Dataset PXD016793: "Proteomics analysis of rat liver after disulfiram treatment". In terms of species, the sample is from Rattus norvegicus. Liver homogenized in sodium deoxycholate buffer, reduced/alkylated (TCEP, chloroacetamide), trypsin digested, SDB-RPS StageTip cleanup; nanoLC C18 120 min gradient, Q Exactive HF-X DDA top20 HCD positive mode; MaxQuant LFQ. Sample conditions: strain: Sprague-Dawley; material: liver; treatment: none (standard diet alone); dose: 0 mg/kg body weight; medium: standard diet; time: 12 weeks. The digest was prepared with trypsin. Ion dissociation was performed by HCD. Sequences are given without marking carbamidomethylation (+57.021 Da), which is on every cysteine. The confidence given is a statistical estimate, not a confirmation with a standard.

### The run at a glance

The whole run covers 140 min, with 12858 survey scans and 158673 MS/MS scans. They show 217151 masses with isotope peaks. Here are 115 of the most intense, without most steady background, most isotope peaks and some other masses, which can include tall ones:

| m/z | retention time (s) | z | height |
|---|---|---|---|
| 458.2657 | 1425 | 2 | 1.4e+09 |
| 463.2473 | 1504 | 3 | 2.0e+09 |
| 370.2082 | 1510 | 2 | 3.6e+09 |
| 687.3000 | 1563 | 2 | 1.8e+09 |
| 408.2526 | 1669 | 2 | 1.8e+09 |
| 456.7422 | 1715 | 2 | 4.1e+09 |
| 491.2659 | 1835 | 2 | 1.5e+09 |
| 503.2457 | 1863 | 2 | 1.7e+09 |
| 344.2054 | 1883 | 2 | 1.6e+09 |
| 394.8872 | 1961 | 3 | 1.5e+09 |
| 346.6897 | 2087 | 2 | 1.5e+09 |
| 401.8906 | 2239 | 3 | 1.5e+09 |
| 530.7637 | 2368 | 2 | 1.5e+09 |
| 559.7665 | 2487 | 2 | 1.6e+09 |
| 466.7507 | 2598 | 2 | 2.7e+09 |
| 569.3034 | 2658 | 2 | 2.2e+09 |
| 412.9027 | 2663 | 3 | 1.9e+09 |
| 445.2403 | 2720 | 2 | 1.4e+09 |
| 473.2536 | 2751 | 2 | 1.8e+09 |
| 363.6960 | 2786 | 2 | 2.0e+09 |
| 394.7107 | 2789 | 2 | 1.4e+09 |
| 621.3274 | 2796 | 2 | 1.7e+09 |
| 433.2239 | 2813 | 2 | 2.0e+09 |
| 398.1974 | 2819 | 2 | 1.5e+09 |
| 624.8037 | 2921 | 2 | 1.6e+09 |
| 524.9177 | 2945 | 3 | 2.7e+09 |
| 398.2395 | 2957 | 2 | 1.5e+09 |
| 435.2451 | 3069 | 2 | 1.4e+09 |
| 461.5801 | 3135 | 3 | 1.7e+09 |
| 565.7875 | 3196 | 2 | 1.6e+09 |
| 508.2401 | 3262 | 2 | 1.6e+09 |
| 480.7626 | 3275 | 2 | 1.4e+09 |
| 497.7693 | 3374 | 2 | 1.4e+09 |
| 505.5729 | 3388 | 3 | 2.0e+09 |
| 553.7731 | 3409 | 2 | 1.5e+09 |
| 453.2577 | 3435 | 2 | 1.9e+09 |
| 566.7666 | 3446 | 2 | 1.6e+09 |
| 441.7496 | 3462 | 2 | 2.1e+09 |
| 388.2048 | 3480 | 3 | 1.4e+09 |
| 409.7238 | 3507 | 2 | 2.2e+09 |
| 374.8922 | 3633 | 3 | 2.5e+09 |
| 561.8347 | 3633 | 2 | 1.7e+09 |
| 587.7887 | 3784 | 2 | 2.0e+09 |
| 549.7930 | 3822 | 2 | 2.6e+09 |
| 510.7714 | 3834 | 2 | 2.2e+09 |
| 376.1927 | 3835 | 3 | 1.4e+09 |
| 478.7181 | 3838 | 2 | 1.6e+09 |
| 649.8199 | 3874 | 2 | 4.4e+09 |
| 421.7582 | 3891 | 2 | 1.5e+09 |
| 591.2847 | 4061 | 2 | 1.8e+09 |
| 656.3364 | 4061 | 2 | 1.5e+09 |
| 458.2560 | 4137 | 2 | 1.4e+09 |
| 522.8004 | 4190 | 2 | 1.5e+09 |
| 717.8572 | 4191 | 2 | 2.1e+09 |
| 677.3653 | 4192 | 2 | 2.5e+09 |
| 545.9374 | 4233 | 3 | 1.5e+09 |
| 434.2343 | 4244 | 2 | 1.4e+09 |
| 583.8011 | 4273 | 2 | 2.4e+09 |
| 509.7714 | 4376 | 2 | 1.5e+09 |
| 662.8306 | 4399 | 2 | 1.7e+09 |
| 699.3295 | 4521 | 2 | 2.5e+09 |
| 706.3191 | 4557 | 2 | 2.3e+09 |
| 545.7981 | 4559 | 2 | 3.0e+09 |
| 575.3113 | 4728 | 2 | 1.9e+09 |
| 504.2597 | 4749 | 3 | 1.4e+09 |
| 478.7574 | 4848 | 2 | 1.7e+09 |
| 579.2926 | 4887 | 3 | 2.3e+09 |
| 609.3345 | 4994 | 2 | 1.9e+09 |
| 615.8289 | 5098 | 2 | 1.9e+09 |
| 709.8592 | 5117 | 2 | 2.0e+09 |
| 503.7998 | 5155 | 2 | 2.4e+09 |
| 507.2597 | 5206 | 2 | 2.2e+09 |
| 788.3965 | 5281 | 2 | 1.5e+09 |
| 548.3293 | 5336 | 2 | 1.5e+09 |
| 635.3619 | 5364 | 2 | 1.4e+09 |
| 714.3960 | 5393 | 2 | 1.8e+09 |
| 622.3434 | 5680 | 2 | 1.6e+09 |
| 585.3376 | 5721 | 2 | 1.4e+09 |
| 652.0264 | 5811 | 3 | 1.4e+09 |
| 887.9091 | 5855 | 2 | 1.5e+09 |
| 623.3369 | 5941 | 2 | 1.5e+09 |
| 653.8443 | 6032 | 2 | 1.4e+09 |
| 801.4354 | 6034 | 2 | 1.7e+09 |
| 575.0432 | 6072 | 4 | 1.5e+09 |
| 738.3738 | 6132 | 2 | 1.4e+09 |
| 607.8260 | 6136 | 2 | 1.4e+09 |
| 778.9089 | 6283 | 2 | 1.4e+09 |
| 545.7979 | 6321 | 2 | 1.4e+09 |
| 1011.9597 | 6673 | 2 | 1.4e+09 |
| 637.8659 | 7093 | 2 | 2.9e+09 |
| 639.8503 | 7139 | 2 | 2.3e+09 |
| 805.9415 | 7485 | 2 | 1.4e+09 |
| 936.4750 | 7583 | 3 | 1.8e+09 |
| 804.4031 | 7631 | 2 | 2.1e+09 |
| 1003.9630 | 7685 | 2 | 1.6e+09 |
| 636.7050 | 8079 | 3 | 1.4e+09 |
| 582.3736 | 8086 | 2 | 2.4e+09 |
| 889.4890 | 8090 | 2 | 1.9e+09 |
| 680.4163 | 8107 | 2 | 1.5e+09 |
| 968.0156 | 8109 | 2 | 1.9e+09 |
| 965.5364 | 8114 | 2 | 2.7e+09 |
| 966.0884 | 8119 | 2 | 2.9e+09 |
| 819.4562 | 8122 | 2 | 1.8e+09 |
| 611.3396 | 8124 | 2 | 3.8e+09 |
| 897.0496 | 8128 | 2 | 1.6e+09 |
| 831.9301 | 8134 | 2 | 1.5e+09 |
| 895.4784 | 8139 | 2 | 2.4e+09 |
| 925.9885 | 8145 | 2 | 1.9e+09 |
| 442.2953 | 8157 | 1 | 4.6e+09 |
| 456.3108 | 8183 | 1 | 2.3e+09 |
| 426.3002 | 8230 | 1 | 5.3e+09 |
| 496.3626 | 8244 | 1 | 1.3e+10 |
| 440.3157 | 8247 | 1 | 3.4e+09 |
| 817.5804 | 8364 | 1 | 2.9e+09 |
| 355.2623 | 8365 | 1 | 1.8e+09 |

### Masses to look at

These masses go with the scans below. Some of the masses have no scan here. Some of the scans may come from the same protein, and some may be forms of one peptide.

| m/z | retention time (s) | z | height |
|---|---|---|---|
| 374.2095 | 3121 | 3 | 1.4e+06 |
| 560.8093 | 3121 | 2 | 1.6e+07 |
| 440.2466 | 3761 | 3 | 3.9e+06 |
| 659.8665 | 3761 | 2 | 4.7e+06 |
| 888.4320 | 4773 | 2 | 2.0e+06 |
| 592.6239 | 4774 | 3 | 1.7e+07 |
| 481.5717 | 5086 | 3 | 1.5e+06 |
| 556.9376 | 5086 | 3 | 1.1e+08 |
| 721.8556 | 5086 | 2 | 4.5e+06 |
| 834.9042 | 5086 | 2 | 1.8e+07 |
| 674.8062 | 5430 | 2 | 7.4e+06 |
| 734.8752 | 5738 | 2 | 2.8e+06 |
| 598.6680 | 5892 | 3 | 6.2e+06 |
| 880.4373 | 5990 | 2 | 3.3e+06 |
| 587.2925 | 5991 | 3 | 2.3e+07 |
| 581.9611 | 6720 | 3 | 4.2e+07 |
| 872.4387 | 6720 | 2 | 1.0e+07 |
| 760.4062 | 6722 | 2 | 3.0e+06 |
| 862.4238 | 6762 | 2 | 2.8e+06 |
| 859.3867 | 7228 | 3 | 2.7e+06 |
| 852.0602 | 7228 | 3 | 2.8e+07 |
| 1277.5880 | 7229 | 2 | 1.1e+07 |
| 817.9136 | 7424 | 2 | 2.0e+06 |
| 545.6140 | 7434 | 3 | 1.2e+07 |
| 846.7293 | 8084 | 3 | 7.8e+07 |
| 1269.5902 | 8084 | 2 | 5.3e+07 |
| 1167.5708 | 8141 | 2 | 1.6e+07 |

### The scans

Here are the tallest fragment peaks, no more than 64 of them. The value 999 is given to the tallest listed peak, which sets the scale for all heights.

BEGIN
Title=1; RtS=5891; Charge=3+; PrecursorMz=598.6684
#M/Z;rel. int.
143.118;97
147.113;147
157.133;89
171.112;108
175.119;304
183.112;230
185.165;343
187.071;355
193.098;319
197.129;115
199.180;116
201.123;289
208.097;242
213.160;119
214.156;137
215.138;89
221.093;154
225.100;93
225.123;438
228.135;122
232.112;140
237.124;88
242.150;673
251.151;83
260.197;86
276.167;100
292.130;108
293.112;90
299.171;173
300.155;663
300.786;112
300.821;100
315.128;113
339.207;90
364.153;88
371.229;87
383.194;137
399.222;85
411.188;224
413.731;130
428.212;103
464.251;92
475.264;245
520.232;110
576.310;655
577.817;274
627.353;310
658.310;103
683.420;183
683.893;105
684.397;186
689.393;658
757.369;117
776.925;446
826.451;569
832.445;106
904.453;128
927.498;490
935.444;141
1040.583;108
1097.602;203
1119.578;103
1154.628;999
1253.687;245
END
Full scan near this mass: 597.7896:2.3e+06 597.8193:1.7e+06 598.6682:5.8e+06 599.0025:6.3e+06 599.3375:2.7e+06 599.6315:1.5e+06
Annotation: 143.118 GL-CO internal, 171.112 GL internal, 175.119 y1, 185.165 LV-CO internal, 187.071 GE internal, 197.129 LT-H2O internal, 213.160 LV internal, 214.156 a2, 215.138 LT internal, 225.123 b2-NH3, 228.135 GGL internal, 242.150 b2, 251.151 HL internal, 276.167 y2, 299.171 b3, 300.155 GEL internal, 315.128 QGE internal, 399.222 GELV internal, 411.188 b4-NH3, 413.731 y7^2, 428.212 b4, 464.251 y8^2, 475.264 y4, 576.310 y5, 577.817 y11^2, 627.353 y12^2, 683.893 y13^2, 689.393 y6, 776.925 y15^2, 826.451 y7, 832.445 y16-NH3^2, 927.498 y8, 1040.583 y9, 1097.602 y10, 1154.628 y11, 1253.687 y12
Best candidate: LQGELVGGLTHLTAQTR (confidence 99%)

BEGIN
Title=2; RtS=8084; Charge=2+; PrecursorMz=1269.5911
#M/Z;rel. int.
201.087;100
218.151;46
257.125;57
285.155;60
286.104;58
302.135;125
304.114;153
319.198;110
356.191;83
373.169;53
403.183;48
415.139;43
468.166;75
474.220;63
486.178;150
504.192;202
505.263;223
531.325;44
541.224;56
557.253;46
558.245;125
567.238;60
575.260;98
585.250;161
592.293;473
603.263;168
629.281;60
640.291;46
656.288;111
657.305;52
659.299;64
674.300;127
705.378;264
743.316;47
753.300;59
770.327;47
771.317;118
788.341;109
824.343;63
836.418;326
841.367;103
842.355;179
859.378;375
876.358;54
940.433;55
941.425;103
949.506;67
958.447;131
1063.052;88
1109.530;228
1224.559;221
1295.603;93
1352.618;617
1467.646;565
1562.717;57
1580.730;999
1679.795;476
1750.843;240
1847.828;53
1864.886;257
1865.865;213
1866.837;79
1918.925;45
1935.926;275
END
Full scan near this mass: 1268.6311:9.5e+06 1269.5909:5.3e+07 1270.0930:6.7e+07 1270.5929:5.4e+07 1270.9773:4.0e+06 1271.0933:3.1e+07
Annotation: 201.087 b2, 218.151 y2, 257.125 ANA internal, 285.155 VAN internal, 286.104 TSD-H2O internal, 302.135 b3, 304.114 TSD internal, 319.198 y3, 356.191 VANA internal, 373.169 SDVA internal, 403.183 TSDV internal, 486.178 b5-H2O, 504.192 b5, 505.263 y5, 575.260 y6-NH3, 585.250 b6-H2O, 592.293 y6, 603.263 b6, 656.288 b7-H2O, 674.300 b7, 705.378 y7, 770.327 b8-H2O, 771.317 b8-NH3, 788.341 b8, 836.418 y8, 841.367 b9-H2O, 842.355 b9-NH3, 859.378 b9, 940.433 b10-H2O, 941.425 b10-NH3, 949.506 y9, 958.447 b10, 1109.530 y10, 1224.559 y11, 1295.603 y12, 1352.618 y13, 1467.646 y14, 1562.717 y15-H2O, 1580.730 y15, 1679.795 y16, 1750.843 y17, 1864.886 y18, 1935.926 y19
Best candidate: AETSDVANAVLDGADCIMLSGETAK (confidence 99%)

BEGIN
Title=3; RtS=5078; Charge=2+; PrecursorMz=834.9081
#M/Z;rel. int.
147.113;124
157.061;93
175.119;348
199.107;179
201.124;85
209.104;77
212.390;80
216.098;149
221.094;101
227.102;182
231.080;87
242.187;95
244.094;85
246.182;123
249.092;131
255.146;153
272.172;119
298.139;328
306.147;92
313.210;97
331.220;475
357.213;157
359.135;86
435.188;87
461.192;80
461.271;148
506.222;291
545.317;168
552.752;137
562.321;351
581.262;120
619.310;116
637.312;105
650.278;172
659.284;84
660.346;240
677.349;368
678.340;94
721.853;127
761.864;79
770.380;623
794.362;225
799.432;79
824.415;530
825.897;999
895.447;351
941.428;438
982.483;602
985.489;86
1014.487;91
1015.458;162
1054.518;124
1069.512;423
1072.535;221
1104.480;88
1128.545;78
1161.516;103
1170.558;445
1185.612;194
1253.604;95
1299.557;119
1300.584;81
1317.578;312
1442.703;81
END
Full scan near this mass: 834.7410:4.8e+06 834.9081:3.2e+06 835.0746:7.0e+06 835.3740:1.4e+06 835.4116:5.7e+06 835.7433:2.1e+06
Annotation: 175.119 y1, 199.107 a2, 227.102 b2, 298.139 PEA internal, 306.147 b3-H2O, 313.210 y2-H2O, 331.220 y2, 435.188 b4-H2O, 506.222 b5-H2O, 545.317 y4, 619.310 b6-H2O, 637.312 b6, 660.346 y5, 721.853 y12^2, 761.864 y13-NH3^2, 770.380 y13^2, 825.897 p-H2O^2, 1015.458 y8-NH3, 1128.545 y9-NH3, 1442.703 y12
Best candidate: EPPEAIWADDVDRR (confidence 90%)
Probable co-eluting peptide: LKDLNSQADSLM(ox)TSSAFDTSQVK (3+), giving 147.113 y1, 242.187 b2, 246.182 y2, 357.213 b3, 461.271 y4, 562.321 y5, 677.349 y6, 799.432 b7, 824.415 y7, 895.447 y8, 982.483 y9, 985.489 b9, 1069.512 y10, 1170.558 y11, 1185.612 b11

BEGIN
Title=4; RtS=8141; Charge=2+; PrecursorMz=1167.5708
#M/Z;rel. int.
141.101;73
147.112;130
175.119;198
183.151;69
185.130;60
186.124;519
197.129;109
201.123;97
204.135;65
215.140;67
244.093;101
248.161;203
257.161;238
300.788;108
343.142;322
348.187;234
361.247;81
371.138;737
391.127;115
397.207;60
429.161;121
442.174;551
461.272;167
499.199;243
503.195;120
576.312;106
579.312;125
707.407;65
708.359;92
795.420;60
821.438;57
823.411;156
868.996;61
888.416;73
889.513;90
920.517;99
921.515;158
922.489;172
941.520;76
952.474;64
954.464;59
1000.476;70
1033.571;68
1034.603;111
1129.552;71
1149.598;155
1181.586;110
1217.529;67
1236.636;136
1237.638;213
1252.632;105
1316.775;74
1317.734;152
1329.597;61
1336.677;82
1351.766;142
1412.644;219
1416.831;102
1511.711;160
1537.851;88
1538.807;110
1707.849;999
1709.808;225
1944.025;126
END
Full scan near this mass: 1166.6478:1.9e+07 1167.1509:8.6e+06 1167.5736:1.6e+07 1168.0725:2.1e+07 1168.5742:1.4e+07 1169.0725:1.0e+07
Annotation: 147.112 y1, 185.130 LA internal, 186.124 GK internal, 197.129 PV internal, 215.140 IT internal, 248.161 y2, 257.161 AGK internal, 343.142 a3, 361.247 y3, 371.138 b3, 442.174 b4, 499.199 b5, 579.312 y5, 708.359 y6, 795.420 a8, 821.438 y7, 823.411 b8, 922.489 b9, 952.474 y8, 1181.586 y10, 1252.632 y11, 1412.644 y12, 1511.711 y13, 1707.849 y15
Best candidate: CN(-nh3)LAGKPVVCATQMLESMITK (confidence 75%)

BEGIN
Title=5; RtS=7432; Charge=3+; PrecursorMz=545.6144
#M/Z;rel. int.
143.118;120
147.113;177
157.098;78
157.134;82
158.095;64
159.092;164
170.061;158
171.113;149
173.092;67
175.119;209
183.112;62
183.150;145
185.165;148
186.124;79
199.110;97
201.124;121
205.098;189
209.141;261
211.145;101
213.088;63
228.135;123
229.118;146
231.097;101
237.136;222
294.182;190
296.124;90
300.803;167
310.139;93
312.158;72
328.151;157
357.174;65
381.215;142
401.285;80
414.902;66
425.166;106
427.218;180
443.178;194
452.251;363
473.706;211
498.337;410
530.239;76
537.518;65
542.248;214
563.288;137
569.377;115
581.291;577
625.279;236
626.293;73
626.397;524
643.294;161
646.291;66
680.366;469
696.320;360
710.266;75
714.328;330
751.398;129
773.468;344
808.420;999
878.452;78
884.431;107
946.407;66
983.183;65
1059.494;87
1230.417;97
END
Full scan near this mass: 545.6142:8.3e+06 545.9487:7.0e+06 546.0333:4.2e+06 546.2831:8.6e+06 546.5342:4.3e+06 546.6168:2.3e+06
Annotation: 143.118 IG-CO internal, 147.113 y1, 171.113 IG internal, 173.092 TA internal, 183.112 VT-H2O internal, 199.110 PT internal, 201.124 VT internal, 213.088 b2, 228.135 GAV internal, 229.118 EV internal, 231.097 TE internal, 294.182 y2, 296.124 b3-H2O, 310.139 PTE-H2O internal, 328.151 PTE internal, 381.215 y3, 425.166 b4-H2O, 427.218 PTEV internal, 443.178 b4, 452.251 y4, 542.248 b5, 563.288 y5-H2O, 581.291 y5, 625.279 b6-H2O, 643.294 b6, 680.366 y6, 696.320 b7-H2O, 714.328 b7, 751.398 y7, 808.420 y8, 884.431 b9
Best candidate: DPTEVTAIGAVEASFK (confidence 99%)
Probable co-eluting peptide: HVVGDHADDLYSVFGAPILR (4+), giving 175.119 y1, 237.136 b2, 401.285 y3, 569.377 y5, 626.397 y6, 773.468 y7, 946.407 b9, 1059.494 b10

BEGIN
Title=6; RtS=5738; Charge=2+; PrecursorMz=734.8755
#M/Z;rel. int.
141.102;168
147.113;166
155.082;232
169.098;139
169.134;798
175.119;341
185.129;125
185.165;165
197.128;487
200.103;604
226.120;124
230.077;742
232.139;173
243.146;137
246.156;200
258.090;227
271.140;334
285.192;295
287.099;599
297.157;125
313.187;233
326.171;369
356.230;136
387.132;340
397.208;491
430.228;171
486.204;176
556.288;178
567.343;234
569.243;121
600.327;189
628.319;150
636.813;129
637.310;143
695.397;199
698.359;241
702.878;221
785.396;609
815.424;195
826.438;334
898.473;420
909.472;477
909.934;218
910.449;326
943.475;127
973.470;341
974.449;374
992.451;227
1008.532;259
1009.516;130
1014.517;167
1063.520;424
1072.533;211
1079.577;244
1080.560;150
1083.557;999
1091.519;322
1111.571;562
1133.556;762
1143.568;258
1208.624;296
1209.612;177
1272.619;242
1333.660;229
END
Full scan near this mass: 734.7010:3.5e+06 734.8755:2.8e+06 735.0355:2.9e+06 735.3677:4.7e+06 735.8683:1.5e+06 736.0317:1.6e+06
Annotation: 169.134 a2, 175.119 y1, 197.128 b2, 246.156 y2, 326.171 b3, 397.208 b4, 636.813 y11^2, 637.310 y11^2 13C, 695.397 y6, 702.878 p-CH4SO^2, 826.438 y7, 909.472 y8-CH4SO, 973.470 y8, 1072.533 y9, 1079.577 y10-CH4SO, 1143.568 y10, 1208.624 y11-CH4SO, 1272.619 y11
Best candidate: PVEAVM(ox)MQHAIAR (confidence 95%)

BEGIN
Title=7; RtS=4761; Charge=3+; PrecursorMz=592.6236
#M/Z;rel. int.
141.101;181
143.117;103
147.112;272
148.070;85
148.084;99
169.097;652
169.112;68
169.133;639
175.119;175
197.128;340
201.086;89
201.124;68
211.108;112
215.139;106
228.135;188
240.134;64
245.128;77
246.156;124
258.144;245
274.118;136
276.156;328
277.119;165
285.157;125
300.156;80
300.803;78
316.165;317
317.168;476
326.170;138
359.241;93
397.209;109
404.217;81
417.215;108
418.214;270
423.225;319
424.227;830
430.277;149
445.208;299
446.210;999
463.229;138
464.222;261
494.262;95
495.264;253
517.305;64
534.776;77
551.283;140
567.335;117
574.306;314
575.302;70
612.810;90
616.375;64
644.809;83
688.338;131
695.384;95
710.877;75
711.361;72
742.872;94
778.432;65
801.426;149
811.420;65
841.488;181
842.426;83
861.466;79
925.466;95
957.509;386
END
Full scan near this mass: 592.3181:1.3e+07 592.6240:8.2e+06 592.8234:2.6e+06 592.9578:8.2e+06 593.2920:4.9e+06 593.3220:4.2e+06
Against scan 6, this peptide measures about 307.11 Da heavier. Shared peaks include scan 6's y1, y2 and y6.
Annotation: 175.119 y1, 246.156 y2, 274.118 b3-H2O, 359.241 y3, 430.277 y4, 567.335 y5, 612.810 y11-CH4SO^2, 644.809 y11^2, 688.338 b7, 695.384 y6, 742.872 y13^2, 778.432 y7-CH4SO, 842.426 y7, 925.466 y8-CH4SO
Best candidate: GSFPVEAVM(ox)M(ox)QHAIAR (confidence 90%)

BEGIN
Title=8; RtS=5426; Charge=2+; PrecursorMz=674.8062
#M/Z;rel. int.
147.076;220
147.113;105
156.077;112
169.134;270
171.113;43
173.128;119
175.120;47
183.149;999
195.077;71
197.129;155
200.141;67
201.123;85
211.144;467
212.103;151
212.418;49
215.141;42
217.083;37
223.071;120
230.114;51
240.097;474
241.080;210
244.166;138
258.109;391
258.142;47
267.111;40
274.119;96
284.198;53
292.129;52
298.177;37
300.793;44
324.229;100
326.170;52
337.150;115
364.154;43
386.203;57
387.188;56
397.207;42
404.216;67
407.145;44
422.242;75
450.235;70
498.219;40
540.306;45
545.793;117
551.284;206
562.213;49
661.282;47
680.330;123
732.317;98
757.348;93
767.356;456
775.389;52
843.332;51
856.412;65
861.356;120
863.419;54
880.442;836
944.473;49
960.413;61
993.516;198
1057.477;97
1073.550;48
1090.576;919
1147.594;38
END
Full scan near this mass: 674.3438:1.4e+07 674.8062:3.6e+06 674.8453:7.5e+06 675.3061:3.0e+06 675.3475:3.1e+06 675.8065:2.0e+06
Annotation: 156.077 y1, 267.111 y2-NH3, 274.119 b3-H2O, 292.129 b3, 562.213 y4, 661.282 y5, 732.317 y6, 861.356 y7, 960.413 y8, 1057.477 y9
Best candidate: GSFPVEAVMM(ox)QH (confidence 45%) / GSFPVEAVM(ox)MQH (confidence 40%)

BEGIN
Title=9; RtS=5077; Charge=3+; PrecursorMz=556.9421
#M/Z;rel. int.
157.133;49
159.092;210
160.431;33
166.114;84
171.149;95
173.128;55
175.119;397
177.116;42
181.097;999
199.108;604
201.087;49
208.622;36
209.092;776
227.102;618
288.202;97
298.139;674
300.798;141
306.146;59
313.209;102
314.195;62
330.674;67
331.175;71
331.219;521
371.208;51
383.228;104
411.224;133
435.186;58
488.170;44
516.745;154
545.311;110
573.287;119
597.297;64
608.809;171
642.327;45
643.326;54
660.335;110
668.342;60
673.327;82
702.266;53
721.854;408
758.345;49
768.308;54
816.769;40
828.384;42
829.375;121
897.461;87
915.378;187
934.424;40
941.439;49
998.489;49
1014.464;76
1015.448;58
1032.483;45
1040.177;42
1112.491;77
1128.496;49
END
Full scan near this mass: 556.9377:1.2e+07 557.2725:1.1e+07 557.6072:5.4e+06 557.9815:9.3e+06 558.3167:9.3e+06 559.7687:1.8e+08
Same neutral mass as scan 3, in a different charge state and at about the same time. Shared peaks include scan 3's b2, y1, y2, y4, y5 and y12^2.
Annotation: 159.092 imm(W), 166.114 y2^2, 175.119 y1, 199.108 a2, 201.087 EA internal, 209.092 b2-H2O, 227.102 b2, 298.139 PEA internal, 306.146 b3-H2O, 313.209 y2-H2O, 314.195 y2-NH3, 330.674 y5^2, 331.219 y2, 371.208 AIW internal, 411.224 PEAI internal, 435.186 b4-H2O, 516.745 y8^2, 545.311 y4, 573.287 y9^2, 608.809 y10^2, 642.327 y5-H2O, 660.335 y5, 668.342 PEAIWA internal, 673.327 y11^2, 721.854 y12^2, 758.345 y6-NH3, 829.375 y7-NH3, 1014.464 y8-H2O, 1015.448 y8-NH3, 1032.483 y8
Best candidate: EPPEAIWADDVDRR (confidence 90%)

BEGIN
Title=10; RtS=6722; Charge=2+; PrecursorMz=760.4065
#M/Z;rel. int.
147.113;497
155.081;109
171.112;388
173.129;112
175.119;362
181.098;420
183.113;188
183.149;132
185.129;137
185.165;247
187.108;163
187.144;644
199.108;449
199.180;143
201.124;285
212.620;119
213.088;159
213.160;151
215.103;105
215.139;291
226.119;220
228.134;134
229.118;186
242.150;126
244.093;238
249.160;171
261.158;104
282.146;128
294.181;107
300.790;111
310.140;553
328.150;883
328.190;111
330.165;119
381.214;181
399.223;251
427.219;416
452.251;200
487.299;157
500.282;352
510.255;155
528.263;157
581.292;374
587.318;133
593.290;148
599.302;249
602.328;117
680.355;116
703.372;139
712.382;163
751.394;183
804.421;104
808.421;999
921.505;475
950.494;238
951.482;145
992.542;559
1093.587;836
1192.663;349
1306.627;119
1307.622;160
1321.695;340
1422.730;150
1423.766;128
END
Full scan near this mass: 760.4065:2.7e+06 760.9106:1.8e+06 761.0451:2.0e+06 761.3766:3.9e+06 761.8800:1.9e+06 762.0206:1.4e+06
Compared with scan 5, the neutral mass is about 115.02 Da lighter. Shared peaks include that scan's y1, y2, y3, y4, y5, y6, y7 and y8. Shifted by that mass: scan 5's b4 to 328.150 (b3 here), b5 to 427.219 (b4 here), b6 to 528.263 (b5 here), b7 to 599.302 (b6 here).
Annotation: 147.113 y1, 171.112 a2, 173.129 VT-CO internal, 181.098 b2-H2O, 183.113 VT-H2O internal, 185.129 AI internal, 199.108 b2, 201.124 VT internal, 228.134 GAV internal, 229.118 EV internal, 242.150 AIG internal, 294.181 y2, 310.140 b3-H2O, 328.150 b3, 330.165 TEV internal, 381.214 y3, 399.223 a4, 427.219 b4, 452.251 y4, 510.255 b5-H2O, 528.263 b5, 581.292 y5, 599.302 b6, 680.355 y6, 703.372 y14-NH3^2, 712.382 b7, 751.394 y7, 808.421 y8, 921.505 y9, 992.542 y10, 1093.587 y11, 1192.663 y12, 1321.695 y13, 1422.730 y14
Best candidate: PTEVTAIGAVEASFK (confidence 99%)

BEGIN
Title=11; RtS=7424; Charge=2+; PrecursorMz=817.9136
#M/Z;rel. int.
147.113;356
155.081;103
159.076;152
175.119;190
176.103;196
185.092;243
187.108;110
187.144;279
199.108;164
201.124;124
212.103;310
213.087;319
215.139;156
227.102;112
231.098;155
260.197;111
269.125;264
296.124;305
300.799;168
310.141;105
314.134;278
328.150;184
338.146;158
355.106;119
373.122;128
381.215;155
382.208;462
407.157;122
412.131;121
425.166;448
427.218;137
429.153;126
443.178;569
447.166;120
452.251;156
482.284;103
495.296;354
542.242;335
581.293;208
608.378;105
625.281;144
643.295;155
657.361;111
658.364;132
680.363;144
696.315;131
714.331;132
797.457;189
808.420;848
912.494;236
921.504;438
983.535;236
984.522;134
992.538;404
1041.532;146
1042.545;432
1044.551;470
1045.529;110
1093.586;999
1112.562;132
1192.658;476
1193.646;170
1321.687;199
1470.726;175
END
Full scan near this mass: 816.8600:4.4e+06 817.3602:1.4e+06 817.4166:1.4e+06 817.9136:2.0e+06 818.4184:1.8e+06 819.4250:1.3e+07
The same neutral mass as scan 5, at another charge and at about the same time. Shared peaks include that scan's b6, b7, y1, y3, y4, y5, y6 and y8.
Annotation: 147.113 y1, 159.076 AS internal, 185.092 a2, 199.108 PT internal, 201.124 VT internal, 213.087 b2, 231.098 TE internal, 296.124 b3-H2O, 310.141 PTE-H2O internal, 314.134 b3, 328.150 PTE internal, 381.215 y3, 425.166 b4-H2O, 427.218 PTEV internal, 443.178 b4, 452.251 y4, 542.242 b5, 581.293 y5, 625.281 b6-H2O, 643.295 b6, 680.363 y6, 696.315 b7-H2O, 714.331 b7, 808.420 y8, 921.504 y9, 992.538 y10, 1093.586 y11, 1192.658 y12
Best candidate: DPTEVTAIGAVEASFK (confidence 90%)

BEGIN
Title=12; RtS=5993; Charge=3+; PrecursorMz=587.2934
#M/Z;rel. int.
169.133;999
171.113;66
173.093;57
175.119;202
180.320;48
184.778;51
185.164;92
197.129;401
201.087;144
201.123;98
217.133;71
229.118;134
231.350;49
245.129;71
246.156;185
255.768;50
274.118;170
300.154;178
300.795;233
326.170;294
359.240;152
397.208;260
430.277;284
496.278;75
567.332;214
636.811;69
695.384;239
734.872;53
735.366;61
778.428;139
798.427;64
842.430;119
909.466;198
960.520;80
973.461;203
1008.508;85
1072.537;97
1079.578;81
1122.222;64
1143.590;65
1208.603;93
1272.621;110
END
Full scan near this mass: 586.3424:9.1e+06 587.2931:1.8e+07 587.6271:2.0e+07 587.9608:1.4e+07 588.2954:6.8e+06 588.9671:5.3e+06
Relative to scan 7, this peptide measures about 15.99 Da lighter. The peaks in common include that scan's y1, y2, y3, y4, y5 and y7. Moved by the same mass, divided by the ion's charge: that scan's y11^2 to 636.811, y13^2 to 734.872.
Annotation: 175.119 y1, 246.156 y2, 274.118 b3-H2O, 300.154 VEA internal, 326.170 PVE internal, 359.240 y3, 397.208 PVEA internal, 430.277 y4, 496.278 PVEAV internal, 567.332 y5, 636.811 y11^2, 734.872 y13^2, 778.428 y7-CH4SO, 842.430 y7, 909.466 y8-CH4SO, 973.461 y8, 1072.537 y9, 1079.578 y10-CH4SO, 1272.621 y11
Best candidate: GSFPVEAVMM(ox)QHAIAR (confidence 95%)

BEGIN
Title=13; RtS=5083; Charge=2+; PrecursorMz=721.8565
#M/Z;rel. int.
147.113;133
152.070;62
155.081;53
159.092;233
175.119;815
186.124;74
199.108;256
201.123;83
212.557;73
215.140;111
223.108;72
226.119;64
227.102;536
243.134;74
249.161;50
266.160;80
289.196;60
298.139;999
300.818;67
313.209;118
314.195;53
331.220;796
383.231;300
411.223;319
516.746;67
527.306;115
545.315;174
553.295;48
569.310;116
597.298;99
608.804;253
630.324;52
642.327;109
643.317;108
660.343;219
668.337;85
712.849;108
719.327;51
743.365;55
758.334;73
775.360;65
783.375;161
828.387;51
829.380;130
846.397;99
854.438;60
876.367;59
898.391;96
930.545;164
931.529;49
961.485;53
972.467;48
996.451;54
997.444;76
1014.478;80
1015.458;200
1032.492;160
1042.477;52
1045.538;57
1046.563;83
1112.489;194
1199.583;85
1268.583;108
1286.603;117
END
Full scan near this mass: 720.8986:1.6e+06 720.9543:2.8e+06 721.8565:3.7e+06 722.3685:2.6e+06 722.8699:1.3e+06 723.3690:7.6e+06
Compared with scan 3, this peptide measures about 226.10 Da lighter. The two peak together, so the shorter may have broken off the longer in the ion source. Recurring here: scan 3's y1, y2, y4 and y5. Shifted by that mass, divided by the ion's charge: scan 3's y12^2 to 608.804 (y10^2 here).
Annotation: 159.092 imm(W), 175.119 y1, 199.108 a2, 227.102 b2, 298.139 b3, 313.209 y2-H2O, 314.195 y2-NH3, 331.220 y2, 383.231 a4, 411.223 b4, 516.746 y8^2, 527.306 y4-H2O, 545.315 y4, 569.310 a5, 597.298 b5, 608.804 y10^2, 642.327 y5-H2O, 643.317 y5-NH3, 660.343 y5, 668.337 b6, 712.849 p-H2O^2, 758.334 y6-NH3, 775.360 y6, 783.375 b7, 828.387 y7-H2O, 829.380 y7-NH3, 846.397 y7, 898.391 b8, 1014.478 y8-H2O, 1015.458 y8-NH3, 1032.492 y8, 1112.489 b10, 1199.583 y10-NH3, 1268.583 b11
Best candidate: PEAIWADDVDRR (confidence 99%)

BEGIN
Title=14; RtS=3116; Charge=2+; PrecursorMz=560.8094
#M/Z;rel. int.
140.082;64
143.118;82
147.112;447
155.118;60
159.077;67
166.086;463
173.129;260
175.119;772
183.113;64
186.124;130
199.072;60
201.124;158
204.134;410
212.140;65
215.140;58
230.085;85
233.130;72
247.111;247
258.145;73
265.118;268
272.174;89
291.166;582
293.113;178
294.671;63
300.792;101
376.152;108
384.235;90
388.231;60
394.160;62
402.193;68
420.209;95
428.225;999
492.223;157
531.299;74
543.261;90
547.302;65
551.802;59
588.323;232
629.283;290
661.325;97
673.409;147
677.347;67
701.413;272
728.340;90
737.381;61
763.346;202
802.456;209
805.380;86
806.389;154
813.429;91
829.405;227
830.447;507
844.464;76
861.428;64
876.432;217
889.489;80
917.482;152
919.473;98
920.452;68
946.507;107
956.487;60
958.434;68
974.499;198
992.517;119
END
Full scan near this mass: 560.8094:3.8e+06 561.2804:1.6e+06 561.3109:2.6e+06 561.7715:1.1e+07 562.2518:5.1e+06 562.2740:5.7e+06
Annotation: 147.112 y1, 186.124 y2-H2O, 204.134 y2, 258.145 y5-H2O^2, 291.166 y3, 384.235 b3, 402.193 y4-H2O, 420.209 y4, 531.299 b4, 551.802 p-H2O^2, 588.323 b5, 673.409 a6, 701.413 b6, 737.381 y7, 802.456 a7, 813.429 b7-NH3, 830.447 b7, 889.489 a8, 917.482 b8, 946.507 y9-H2O, 956.487 b9-H2O, 974.499 b9
Best candidate: RVQFGIESGK (confidence 99%)

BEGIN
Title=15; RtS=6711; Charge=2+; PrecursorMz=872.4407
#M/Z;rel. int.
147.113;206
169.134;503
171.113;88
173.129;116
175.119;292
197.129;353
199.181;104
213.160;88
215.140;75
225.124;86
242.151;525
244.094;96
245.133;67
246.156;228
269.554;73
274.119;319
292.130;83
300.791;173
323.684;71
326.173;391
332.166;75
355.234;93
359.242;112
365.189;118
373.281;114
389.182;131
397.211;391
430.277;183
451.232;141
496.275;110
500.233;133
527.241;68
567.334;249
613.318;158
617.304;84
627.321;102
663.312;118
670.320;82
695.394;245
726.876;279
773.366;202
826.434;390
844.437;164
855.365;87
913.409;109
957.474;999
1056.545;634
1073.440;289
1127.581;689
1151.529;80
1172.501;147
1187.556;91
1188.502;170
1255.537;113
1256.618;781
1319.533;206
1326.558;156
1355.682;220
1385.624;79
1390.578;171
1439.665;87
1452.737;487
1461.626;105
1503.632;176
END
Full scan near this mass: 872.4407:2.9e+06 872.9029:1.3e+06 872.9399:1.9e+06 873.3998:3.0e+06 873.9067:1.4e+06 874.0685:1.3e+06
Against scan 12, the neutral mass is about 15.99 Da lighter. Recurring here: that scan's y1, y2, y3, y4 and y5. Moved by the same mass, divided by the ion's charge: scan 12's y7 to 826.434, y8 to 957.474, y9 to 1056.545, y11 to 1256.618, y13^2 to 726.876.
Annotation: 169.134 PV-CO internal, 171.113 AV internal, 175.119 y1, 197.129 PV internal, 246.156 y2, 274.119 b3-H2O, 292.130 b3, 326.173 PVE internal, 359.242 y3, 389.182 b4, 397.211 PVEA internal, 430.277 y4, 496.275 PVEAV internal, 567.334 y5, 627.321 PVEAVM internal, 670.320 b7-H2O, 695.394 y6, 726.876 y13^2, 826.434 y7, 957.474 y8, 1056.545 y9, 1127.581 y10, 1256.618 y11, 1355.682 y12, 1385.624 b13, 1452.737 y13
Best candidate: GSFPVEAVMMQHAIAR (confidence 99%)

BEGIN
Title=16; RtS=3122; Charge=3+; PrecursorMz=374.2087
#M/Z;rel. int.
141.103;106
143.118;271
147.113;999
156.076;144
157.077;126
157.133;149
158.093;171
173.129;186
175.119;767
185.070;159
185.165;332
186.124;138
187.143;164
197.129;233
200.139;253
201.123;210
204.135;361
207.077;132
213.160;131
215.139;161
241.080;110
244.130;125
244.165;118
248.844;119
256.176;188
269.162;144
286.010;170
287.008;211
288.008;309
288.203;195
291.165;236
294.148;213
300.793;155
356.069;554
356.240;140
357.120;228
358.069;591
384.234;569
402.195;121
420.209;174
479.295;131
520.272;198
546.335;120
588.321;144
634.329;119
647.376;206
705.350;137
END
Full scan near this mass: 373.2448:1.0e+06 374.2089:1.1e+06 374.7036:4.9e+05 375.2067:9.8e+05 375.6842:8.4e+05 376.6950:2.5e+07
The same neutral mass as scan 14, in a different charge state and at about the same time. Recurring here: scan 14's b3, b5, y1, y2, y3 and y4.
Annotation: 147.113 y1, 186.124 y2-H2O, 204.135 y2, 256.176 b2, 291.165 y3, 356.240 a3, 384.234 b3, 402.195 y4-H2O, 420.209 y4, 588.321 b5
Best candidate: RVQFGIESGK (confidence 99%)

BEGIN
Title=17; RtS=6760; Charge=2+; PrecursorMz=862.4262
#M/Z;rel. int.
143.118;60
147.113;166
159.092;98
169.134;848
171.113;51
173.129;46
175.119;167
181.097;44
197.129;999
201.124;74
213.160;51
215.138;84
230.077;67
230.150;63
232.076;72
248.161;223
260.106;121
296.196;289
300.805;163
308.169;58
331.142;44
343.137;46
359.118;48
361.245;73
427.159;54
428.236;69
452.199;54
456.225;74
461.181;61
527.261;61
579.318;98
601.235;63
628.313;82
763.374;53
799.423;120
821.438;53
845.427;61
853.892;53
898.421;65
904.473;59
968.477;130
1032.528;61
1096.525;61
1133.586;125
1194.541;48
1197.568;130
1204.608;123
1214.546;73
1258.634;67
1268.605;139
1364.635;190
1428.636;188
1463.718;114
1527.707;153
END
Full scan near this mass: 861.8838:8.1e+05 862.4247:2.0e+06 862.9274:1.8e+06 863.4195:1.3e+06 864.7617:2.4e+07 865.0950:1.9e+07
Annotation: 147.113 y1, 169.134 a2, 197.129 b2, 215.138 IT internal, 230.150 y2-H2O, 232.076 CA internal, 248.161 y2, 260.106 VC internal, 296.196 b3, 331.142 VCA internal, 361.245 y3, 456.225 b4, 461.181 CATQ internal, 527.261 b5, 579.318 y5, 628.313 b6, 821.438 y7, 904.473 y8-CH4SO, 968.477 y8, 1096.525 y9, 1133.586 y10-CH4SO, 1197.568 y10, 1214.546 b11-H2O, 1268.605 y11, 1428.636 y12, 1463.718 y13-CH4SO, 1527.707 y13
Best candidate: PVVCATQM(ox)LESMITK (confidence 99%)

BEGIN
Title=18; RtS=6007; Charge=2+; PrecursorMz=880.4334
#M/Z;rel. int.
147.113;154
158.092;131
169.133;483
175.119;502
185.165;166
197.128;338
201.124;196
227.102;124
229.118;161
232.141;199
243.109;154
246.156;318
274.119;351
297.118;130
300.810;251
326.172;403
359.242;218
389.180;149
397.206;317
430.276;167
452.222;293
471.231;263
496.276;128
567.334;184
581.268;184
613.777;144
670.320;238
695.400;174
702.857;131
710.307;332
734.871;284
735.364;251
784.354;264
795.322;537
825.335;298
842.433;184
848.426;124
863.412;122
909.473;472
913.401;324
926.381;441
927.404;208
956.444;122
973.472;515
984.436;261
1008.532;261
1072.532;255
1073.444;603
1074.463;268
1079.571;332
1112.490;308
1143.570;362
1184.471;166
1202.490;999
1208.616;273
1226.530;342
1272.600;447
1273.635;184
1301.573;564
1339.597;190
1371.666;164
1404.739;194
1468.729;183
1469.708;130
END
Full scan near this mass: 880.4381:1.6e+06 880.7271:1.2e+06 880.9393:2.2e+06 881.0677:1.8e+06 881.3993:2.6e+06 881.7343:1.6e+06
The same neutral mass as scan 12, at another charge and at about the same time. Shared peaks include scan 12's y3, y4, y5, y7, y8, y9, y11 and y13^2.
Annotation: 158.092 y1-NH3, 175.119 y1, 246.156 y2, 274.119 b3-H2O, 326.172 PVE internal, 359.242 y3, 389.180 b4, 397.206 PVEA internal, 430.276 y4, 496.276 PVEAV internal, 567.334 y5, 670.320 b7-H2O, 695.400 y6, 734.871 y13^2, 842.433 y7, 909.473 y8-CH4SO, 956.444 y8-NH3, 973.472 y8, 1008.532 y9-CH4SO, 1072.532 y9, 1079.571 y10-CH4SO, 1143.570 y10, 1208.616 y11-CH4SO, 1272.600 y11, 1371.666 y12, 1404.739 y13-CH4SO, 1468.729 y13
Best candidate: GSFPVEAVMM(ox)QHAIAR (confidence 95%)

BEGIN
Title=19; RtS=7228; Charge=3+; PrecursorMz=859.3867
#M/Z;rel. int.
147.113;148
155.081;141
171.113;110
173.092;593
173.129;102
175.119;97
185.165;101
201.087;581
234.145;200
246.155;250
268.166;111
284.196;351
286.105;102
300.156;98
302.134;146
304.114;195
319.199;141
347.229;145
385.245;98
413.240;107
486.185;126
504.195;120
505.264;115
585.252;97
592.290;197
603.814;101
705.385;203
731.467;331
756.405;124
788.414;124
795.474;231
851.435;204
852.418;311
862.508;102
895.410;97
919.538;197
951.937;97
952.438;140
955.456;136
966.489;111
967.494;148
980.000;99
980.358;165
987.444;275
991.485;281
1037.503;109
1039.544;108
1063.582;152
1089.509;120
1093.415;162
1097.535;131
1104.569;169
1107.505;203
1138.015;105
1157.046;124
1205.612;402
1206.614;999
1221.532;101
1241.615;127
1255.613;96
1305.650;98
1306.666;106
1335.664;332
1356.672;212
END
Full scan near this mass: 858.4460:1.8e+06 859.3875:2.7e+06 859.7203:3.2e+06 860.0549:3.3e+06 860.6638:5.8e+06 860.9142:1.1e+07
Annotation: 147.113 y1, 173.092 a2, 201.087 b2, 284.196 AVL internal, 286.105 TSD-H2O internal, 302.134 b3, 304.114 TSD internal, 319.199 y3, 486.185 b5-H2O, 504.195 b5, 505.264 y5, 585.252 b6-H2O, 592.290 y6, 705.385 y7, 788.414 y8-CH4SO, 852.418 y8, 951.937 y18^2, 952.438 y18^2 13C, 955.456 y19-CH4SO^2, 987.444 y19^2, 1107.505 y10-H2O, 1138.015 y22^2
Best candidate: AETSDVANAVLDGADCIM(ox)LSGETAK with a sodium ion in place of a proton (+21.982 Da) (unlocalised) (confidence 40%)

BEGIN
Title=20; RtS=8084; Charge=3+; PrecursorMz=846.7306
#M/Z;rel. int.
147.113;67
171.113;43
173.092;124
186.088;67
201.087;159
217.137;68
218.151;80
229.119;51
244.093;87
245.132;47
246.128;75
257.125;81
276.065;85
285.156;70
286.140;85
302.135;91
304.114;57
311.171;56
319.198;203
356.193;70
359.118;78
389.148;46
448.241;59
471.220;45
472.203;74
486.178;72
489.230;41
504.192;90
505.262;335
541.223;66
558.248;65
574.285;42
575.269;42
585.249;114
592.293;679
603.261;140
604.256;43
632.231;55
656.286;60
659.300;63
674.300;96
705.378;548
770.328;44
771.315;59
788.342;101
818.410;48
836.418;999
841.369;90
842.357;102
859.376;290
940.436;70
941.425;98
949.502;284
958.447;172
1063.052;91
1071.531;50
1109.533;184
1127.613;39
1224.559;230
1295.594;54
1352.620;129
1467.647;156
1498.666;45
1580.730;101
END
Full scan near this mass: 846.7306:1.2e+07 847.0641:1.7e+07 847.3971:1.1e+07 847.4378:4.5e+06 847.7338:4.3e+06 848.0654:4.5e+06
Same neutral mass as scan 2, in a different charge state and at about the same time. Recurring here: that scan's y8, y9, y10, y11, y12, y13, y14 and y15.
Annotation: 147.113 y1, 171.113 VA internal, 173.092 a2, 186.088 AN internal, 201.087 b2, 217.137 IM-CO internal, 218.151 y2, 229.119 LD internal, 244.093 DGA internal, 245.132 IM internal, 257.125 ANA internal, 276.065 DC internal, 285.156 VAN internal, 286.140 DVA internal, 302.135 b3, 304.114 TSD internal, 319.198 y3, 356.193 VANA internal, 359.118 DGAD internal, 389.148 DCI internal, 448.241 y4, 486.178 b5-H2O, 504.192 b5, 505.262 y5, 574.285 y6-H2O, 575.269 y6-NH3, 585.249 b6-H2O, 592.293 y6, 603.261 b6, 656.286 b7-H2O, 674.300 b7, 705.378 y7, 770.328 b8-H2O, 771.315 b8-NH3, 788.342 b8, 818.410 y8-H2O, 836.418 y8, 841.369 b9-H2O, 842.357 b9-NH3, 859.376 b9, 940.436 b10-H2O, 941.425 b10-NH3, 949.502 y9, 958.447 b10, 1071.531 b11, 1109.533 y10, 1224.559 y11, 1295.594 y12, 1352.620 y13, 1467.647 y14, 1580.730 y15
Best candidate: AETSDVANAVLDGADCIMLSGETAK (confidence 99%)

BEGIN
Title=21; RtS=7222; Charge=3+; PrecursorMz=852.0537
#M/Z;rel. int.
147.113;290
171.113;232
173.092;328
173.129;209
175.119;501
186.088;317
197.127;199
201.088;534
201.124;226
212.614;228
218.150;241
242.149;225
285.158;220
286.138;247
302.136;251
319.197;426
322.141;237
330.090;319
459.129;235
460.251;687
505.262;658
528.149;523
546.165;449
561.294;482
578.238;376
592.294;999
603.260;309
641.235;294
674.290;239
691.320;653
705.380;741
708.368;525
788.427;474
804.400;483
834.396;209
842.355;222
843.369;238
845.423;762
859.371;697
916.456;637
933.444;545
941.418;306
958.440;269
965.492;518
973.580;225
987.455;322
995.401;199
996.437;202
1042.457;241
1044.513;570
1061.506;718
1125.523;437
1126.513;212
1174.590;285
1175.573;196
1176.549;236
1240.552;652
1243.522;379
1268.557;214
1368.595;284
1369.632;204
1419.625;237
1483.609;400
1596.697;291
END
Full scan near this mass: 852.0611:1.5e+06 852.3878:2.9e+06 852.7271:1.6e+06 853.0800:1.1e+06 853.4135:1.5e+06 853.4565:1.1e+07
Relative to scan 20, this peptide measures about 15.97 Da heavier. Recurring here: scan 20's b9, b10, y1, y2, y3, y5, y6 and y7. Shifted by that mass: scan 20's y9 to 965.492, y10 to 1125.523, y11 to 1240.552, y13 to 1368.595, y15 to 1596.697.
Annotation: 147.113 y1, 173.092 a2, 201.088 b2, 201.124 y2-NH3, 218.150 y2, 285.158 VAN internal, 286.138 DVA internal, 302.136 b3, 319.197 y3, 505.262 y5, 592.294 y6, 603.260 b6, 674.290 b7, 705.380 y7, 834.396 y8-H2O, 842.355 b9-NH3, 859.371 b9, 941.418 b10-NH3, 958.440 b10, 965.492 y9, 1125.523 y10, 1176.549 y11-CH4SO, 1240.552 y11, 1368.595 y13, 1596.697 y15
Best candidate: AETSDVANAVLDGADCIM(ox)LSGETAK (confidence 90%)

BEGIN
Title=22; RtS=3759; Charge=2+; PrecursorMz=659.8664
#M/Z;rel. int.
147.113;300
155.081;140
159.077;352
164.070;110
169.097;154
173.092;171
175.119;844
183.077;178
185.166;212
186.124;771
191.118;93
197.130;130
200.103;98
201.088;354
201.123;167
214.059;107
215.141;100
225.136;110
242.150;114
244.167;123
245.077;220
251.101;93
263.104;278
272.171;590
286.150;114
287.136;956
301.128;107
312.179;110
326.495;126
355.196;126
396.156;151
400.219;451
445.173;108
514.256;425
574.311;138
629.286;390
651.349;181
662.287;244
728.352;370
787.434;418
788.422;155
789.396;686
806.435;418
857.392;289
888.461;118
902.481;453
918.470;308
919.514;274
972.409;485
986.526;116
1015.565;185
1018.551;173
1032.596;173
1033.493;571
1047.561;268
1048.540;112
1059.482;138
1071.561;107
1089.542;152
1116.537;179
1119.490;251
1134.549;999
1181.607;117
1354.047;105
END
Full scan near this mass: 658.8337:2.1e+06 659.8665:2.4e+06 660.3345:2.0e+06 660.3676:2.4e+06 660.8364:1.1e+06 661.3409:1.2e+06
Annotation: 159.077 b2, 175.119 y1, 272.171 y2, 287.136 b3, 400.219 b4, 574.311 y4-NH3, 651.349 p-NH3^2, 788.422 y6-H2O, 789.396 y6-NH3, 806.435 y6, 902.481 y7-NH3, 919.514 y7, 1015.565 y8-NH3, 1032.596 y8, 1047.561 b9
Best candidate: SAQLLSQYRPR (confidence 99%)
Probable co-eluting peptide: GKTDMEEIIQR (2+), giving 186.124 b2, 662.287 b6, 787.434 y6, 918.470 y7, 1033.493 y8, 1134.549 y9

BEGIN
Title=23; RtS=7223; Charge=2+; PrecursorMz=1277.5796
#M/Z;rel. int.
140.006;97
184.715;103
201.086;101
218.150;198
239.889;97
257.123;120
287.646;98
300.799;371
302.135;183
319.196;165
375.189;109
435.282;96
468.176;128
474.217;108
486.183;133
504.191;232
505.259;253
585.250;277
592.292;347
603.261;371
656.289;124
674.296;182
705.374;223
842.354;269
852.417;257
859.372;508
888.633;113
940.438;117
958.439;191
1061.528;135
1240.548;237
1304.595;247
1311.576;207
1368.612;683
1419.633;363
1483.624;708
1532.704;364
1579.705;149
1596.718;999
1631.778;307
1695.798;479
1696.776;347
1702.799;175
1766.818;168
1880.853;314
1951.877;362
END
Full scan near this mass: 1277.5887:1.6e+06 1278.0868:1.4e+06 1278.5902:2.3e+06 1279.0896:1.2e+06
Same neutral mass as scan 21, at another charge and at about the same time. Shared peaks include scan 21's y2, y3, y5, y6, y7, y11, y13 and y15.
Annotation: 201.086 b2, 218.150 y2, 257.123 ANA internal, 302.135 b3, 319.196 y3, 486.183 b5-H2O, 504.191 b5, 505.259 y5, 585.250 b6-H2O, 592.292 y6, 603.261 b6, 656.289 y12^2, 674.296 b7, 705.374 y7, 842.354 b9-NH3, 852.417 y8, 859.372 b9, 940.438 b10-H2O, 958.439 b10, 1061.528 y10-CH4SO, 1240.548 y11, 1311.576 y12, 1368.612 y13, 1419.633 y14-CH4SO, 1483.624 y14, 1579.705 y15-NH3, 1596.718 y15, 1631.778 y16-CH4SO, 1695.798 y16, 1766.818 y17, 1880.853 y18, 1951.877 y19
Best candidate: AETSDVANAVLDGADCIM(ox)LSGETAK (confidence 90%)

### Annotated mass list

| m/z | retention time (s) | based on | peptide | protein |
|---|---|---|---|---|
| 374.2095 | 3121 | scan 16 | RVQFGIESGK | Pklr |
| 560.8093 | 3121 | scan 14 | RVQFGIESGK | Pklr |
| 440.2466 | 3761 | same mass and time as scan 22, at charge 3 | SAQLLSQYRPR | Pklr |
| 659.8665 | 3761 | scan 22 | SAQLLSQYRPR | Pklr |
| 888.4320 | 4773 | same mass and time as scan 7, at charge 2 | GSFPVEAVM(ox)M(ox)QHAIAR | Pklr |
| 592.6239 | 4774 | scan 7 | GSFPVEAVM(ox)M(ox)QHAIAR | Pklr |
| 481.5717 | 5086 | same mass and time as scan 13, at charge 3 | PEAIWADDVDRR | Pklr |
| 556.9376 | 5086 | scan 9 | EPPEAIWADDVDRR | Pklr |
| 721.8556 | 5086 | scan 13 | PEAIWADDVDRR | Pklr |
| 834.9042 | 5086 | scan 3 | EPPEAIWADDVDRR | Pklr |
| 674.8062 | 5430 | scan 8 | GSFPVEAVMM(ox)QH (site uncertain) | Pklr |
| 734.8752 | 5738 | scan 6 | PVEAVM(ox)MQHAIAR | Pklr |
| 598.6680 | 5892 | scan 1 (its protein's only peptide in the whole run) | LQGELVGGLTHLTAQTR | Mrpl10 (rests on one peptide) |
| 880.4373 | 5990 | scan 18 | GSFPVEAVMM(ox)QHAIAR | Pklr |
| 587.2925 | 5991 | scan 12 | GSFPVEAVMM(ox)QHAIAR | Pklr |
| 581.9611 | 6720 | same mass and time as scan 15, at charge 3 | GSFPVEAVMMQHAIAR | Pklr |
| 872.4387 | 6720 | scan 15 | GSFPVEAVMMQHAIAR | Pklr |
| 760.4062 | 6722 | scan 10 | PTEVTAIGAVEASFK | Pklr |
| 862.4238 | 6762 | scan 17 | PVVCATQM(ox)LESMITK | Pklr |
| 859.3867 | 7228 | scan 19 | AETSDVANAVLDGADCIM(ox)LSGETAK with a sodium ion in place of a proton (+21.982 Da); the site is not settled (only a guess) | Pklr, if the peptide is right |
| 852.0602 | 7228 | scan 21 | AETSDVANAVLDGADCIM(ox)LSGETAK | Pklr |
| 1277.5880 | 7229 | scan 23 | AETSDVANAVLDGADCIM(ox)LSGETAK | Pklr |
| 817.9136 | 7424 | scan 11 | DPTEVTAIGAVEASFK | Pklr |
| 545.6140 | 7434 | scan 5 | DPTEVTAIGAVEASFK | Pklr |
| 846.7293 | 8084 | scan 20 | AETSDVANAVLDGADCIMLSGETAK | Pklr |
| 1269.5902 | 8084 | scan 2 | AETSDVANAVLDGADCIMLSGETAK | Pklr |
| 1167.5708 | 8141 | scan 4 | CN(-nh3)LAGKPVVCATQMLESMITK (uncertain) | Pklr, if the peptide is right |

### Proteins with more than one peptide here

- Scans 2, 3, 5, 6, 7, 8, 9, 10, 11, 12, 13, 14, 15, 16, 17, 18, 20, 21, 22 and 23: 11 peptides of Pyruvate kinase PKLR (Pklr, P12928). These scans cover residues 366-380, 386-426, 450-465, 480-490 and 519-541 of its 574 residues. Scans 4 and 19 may belong here too.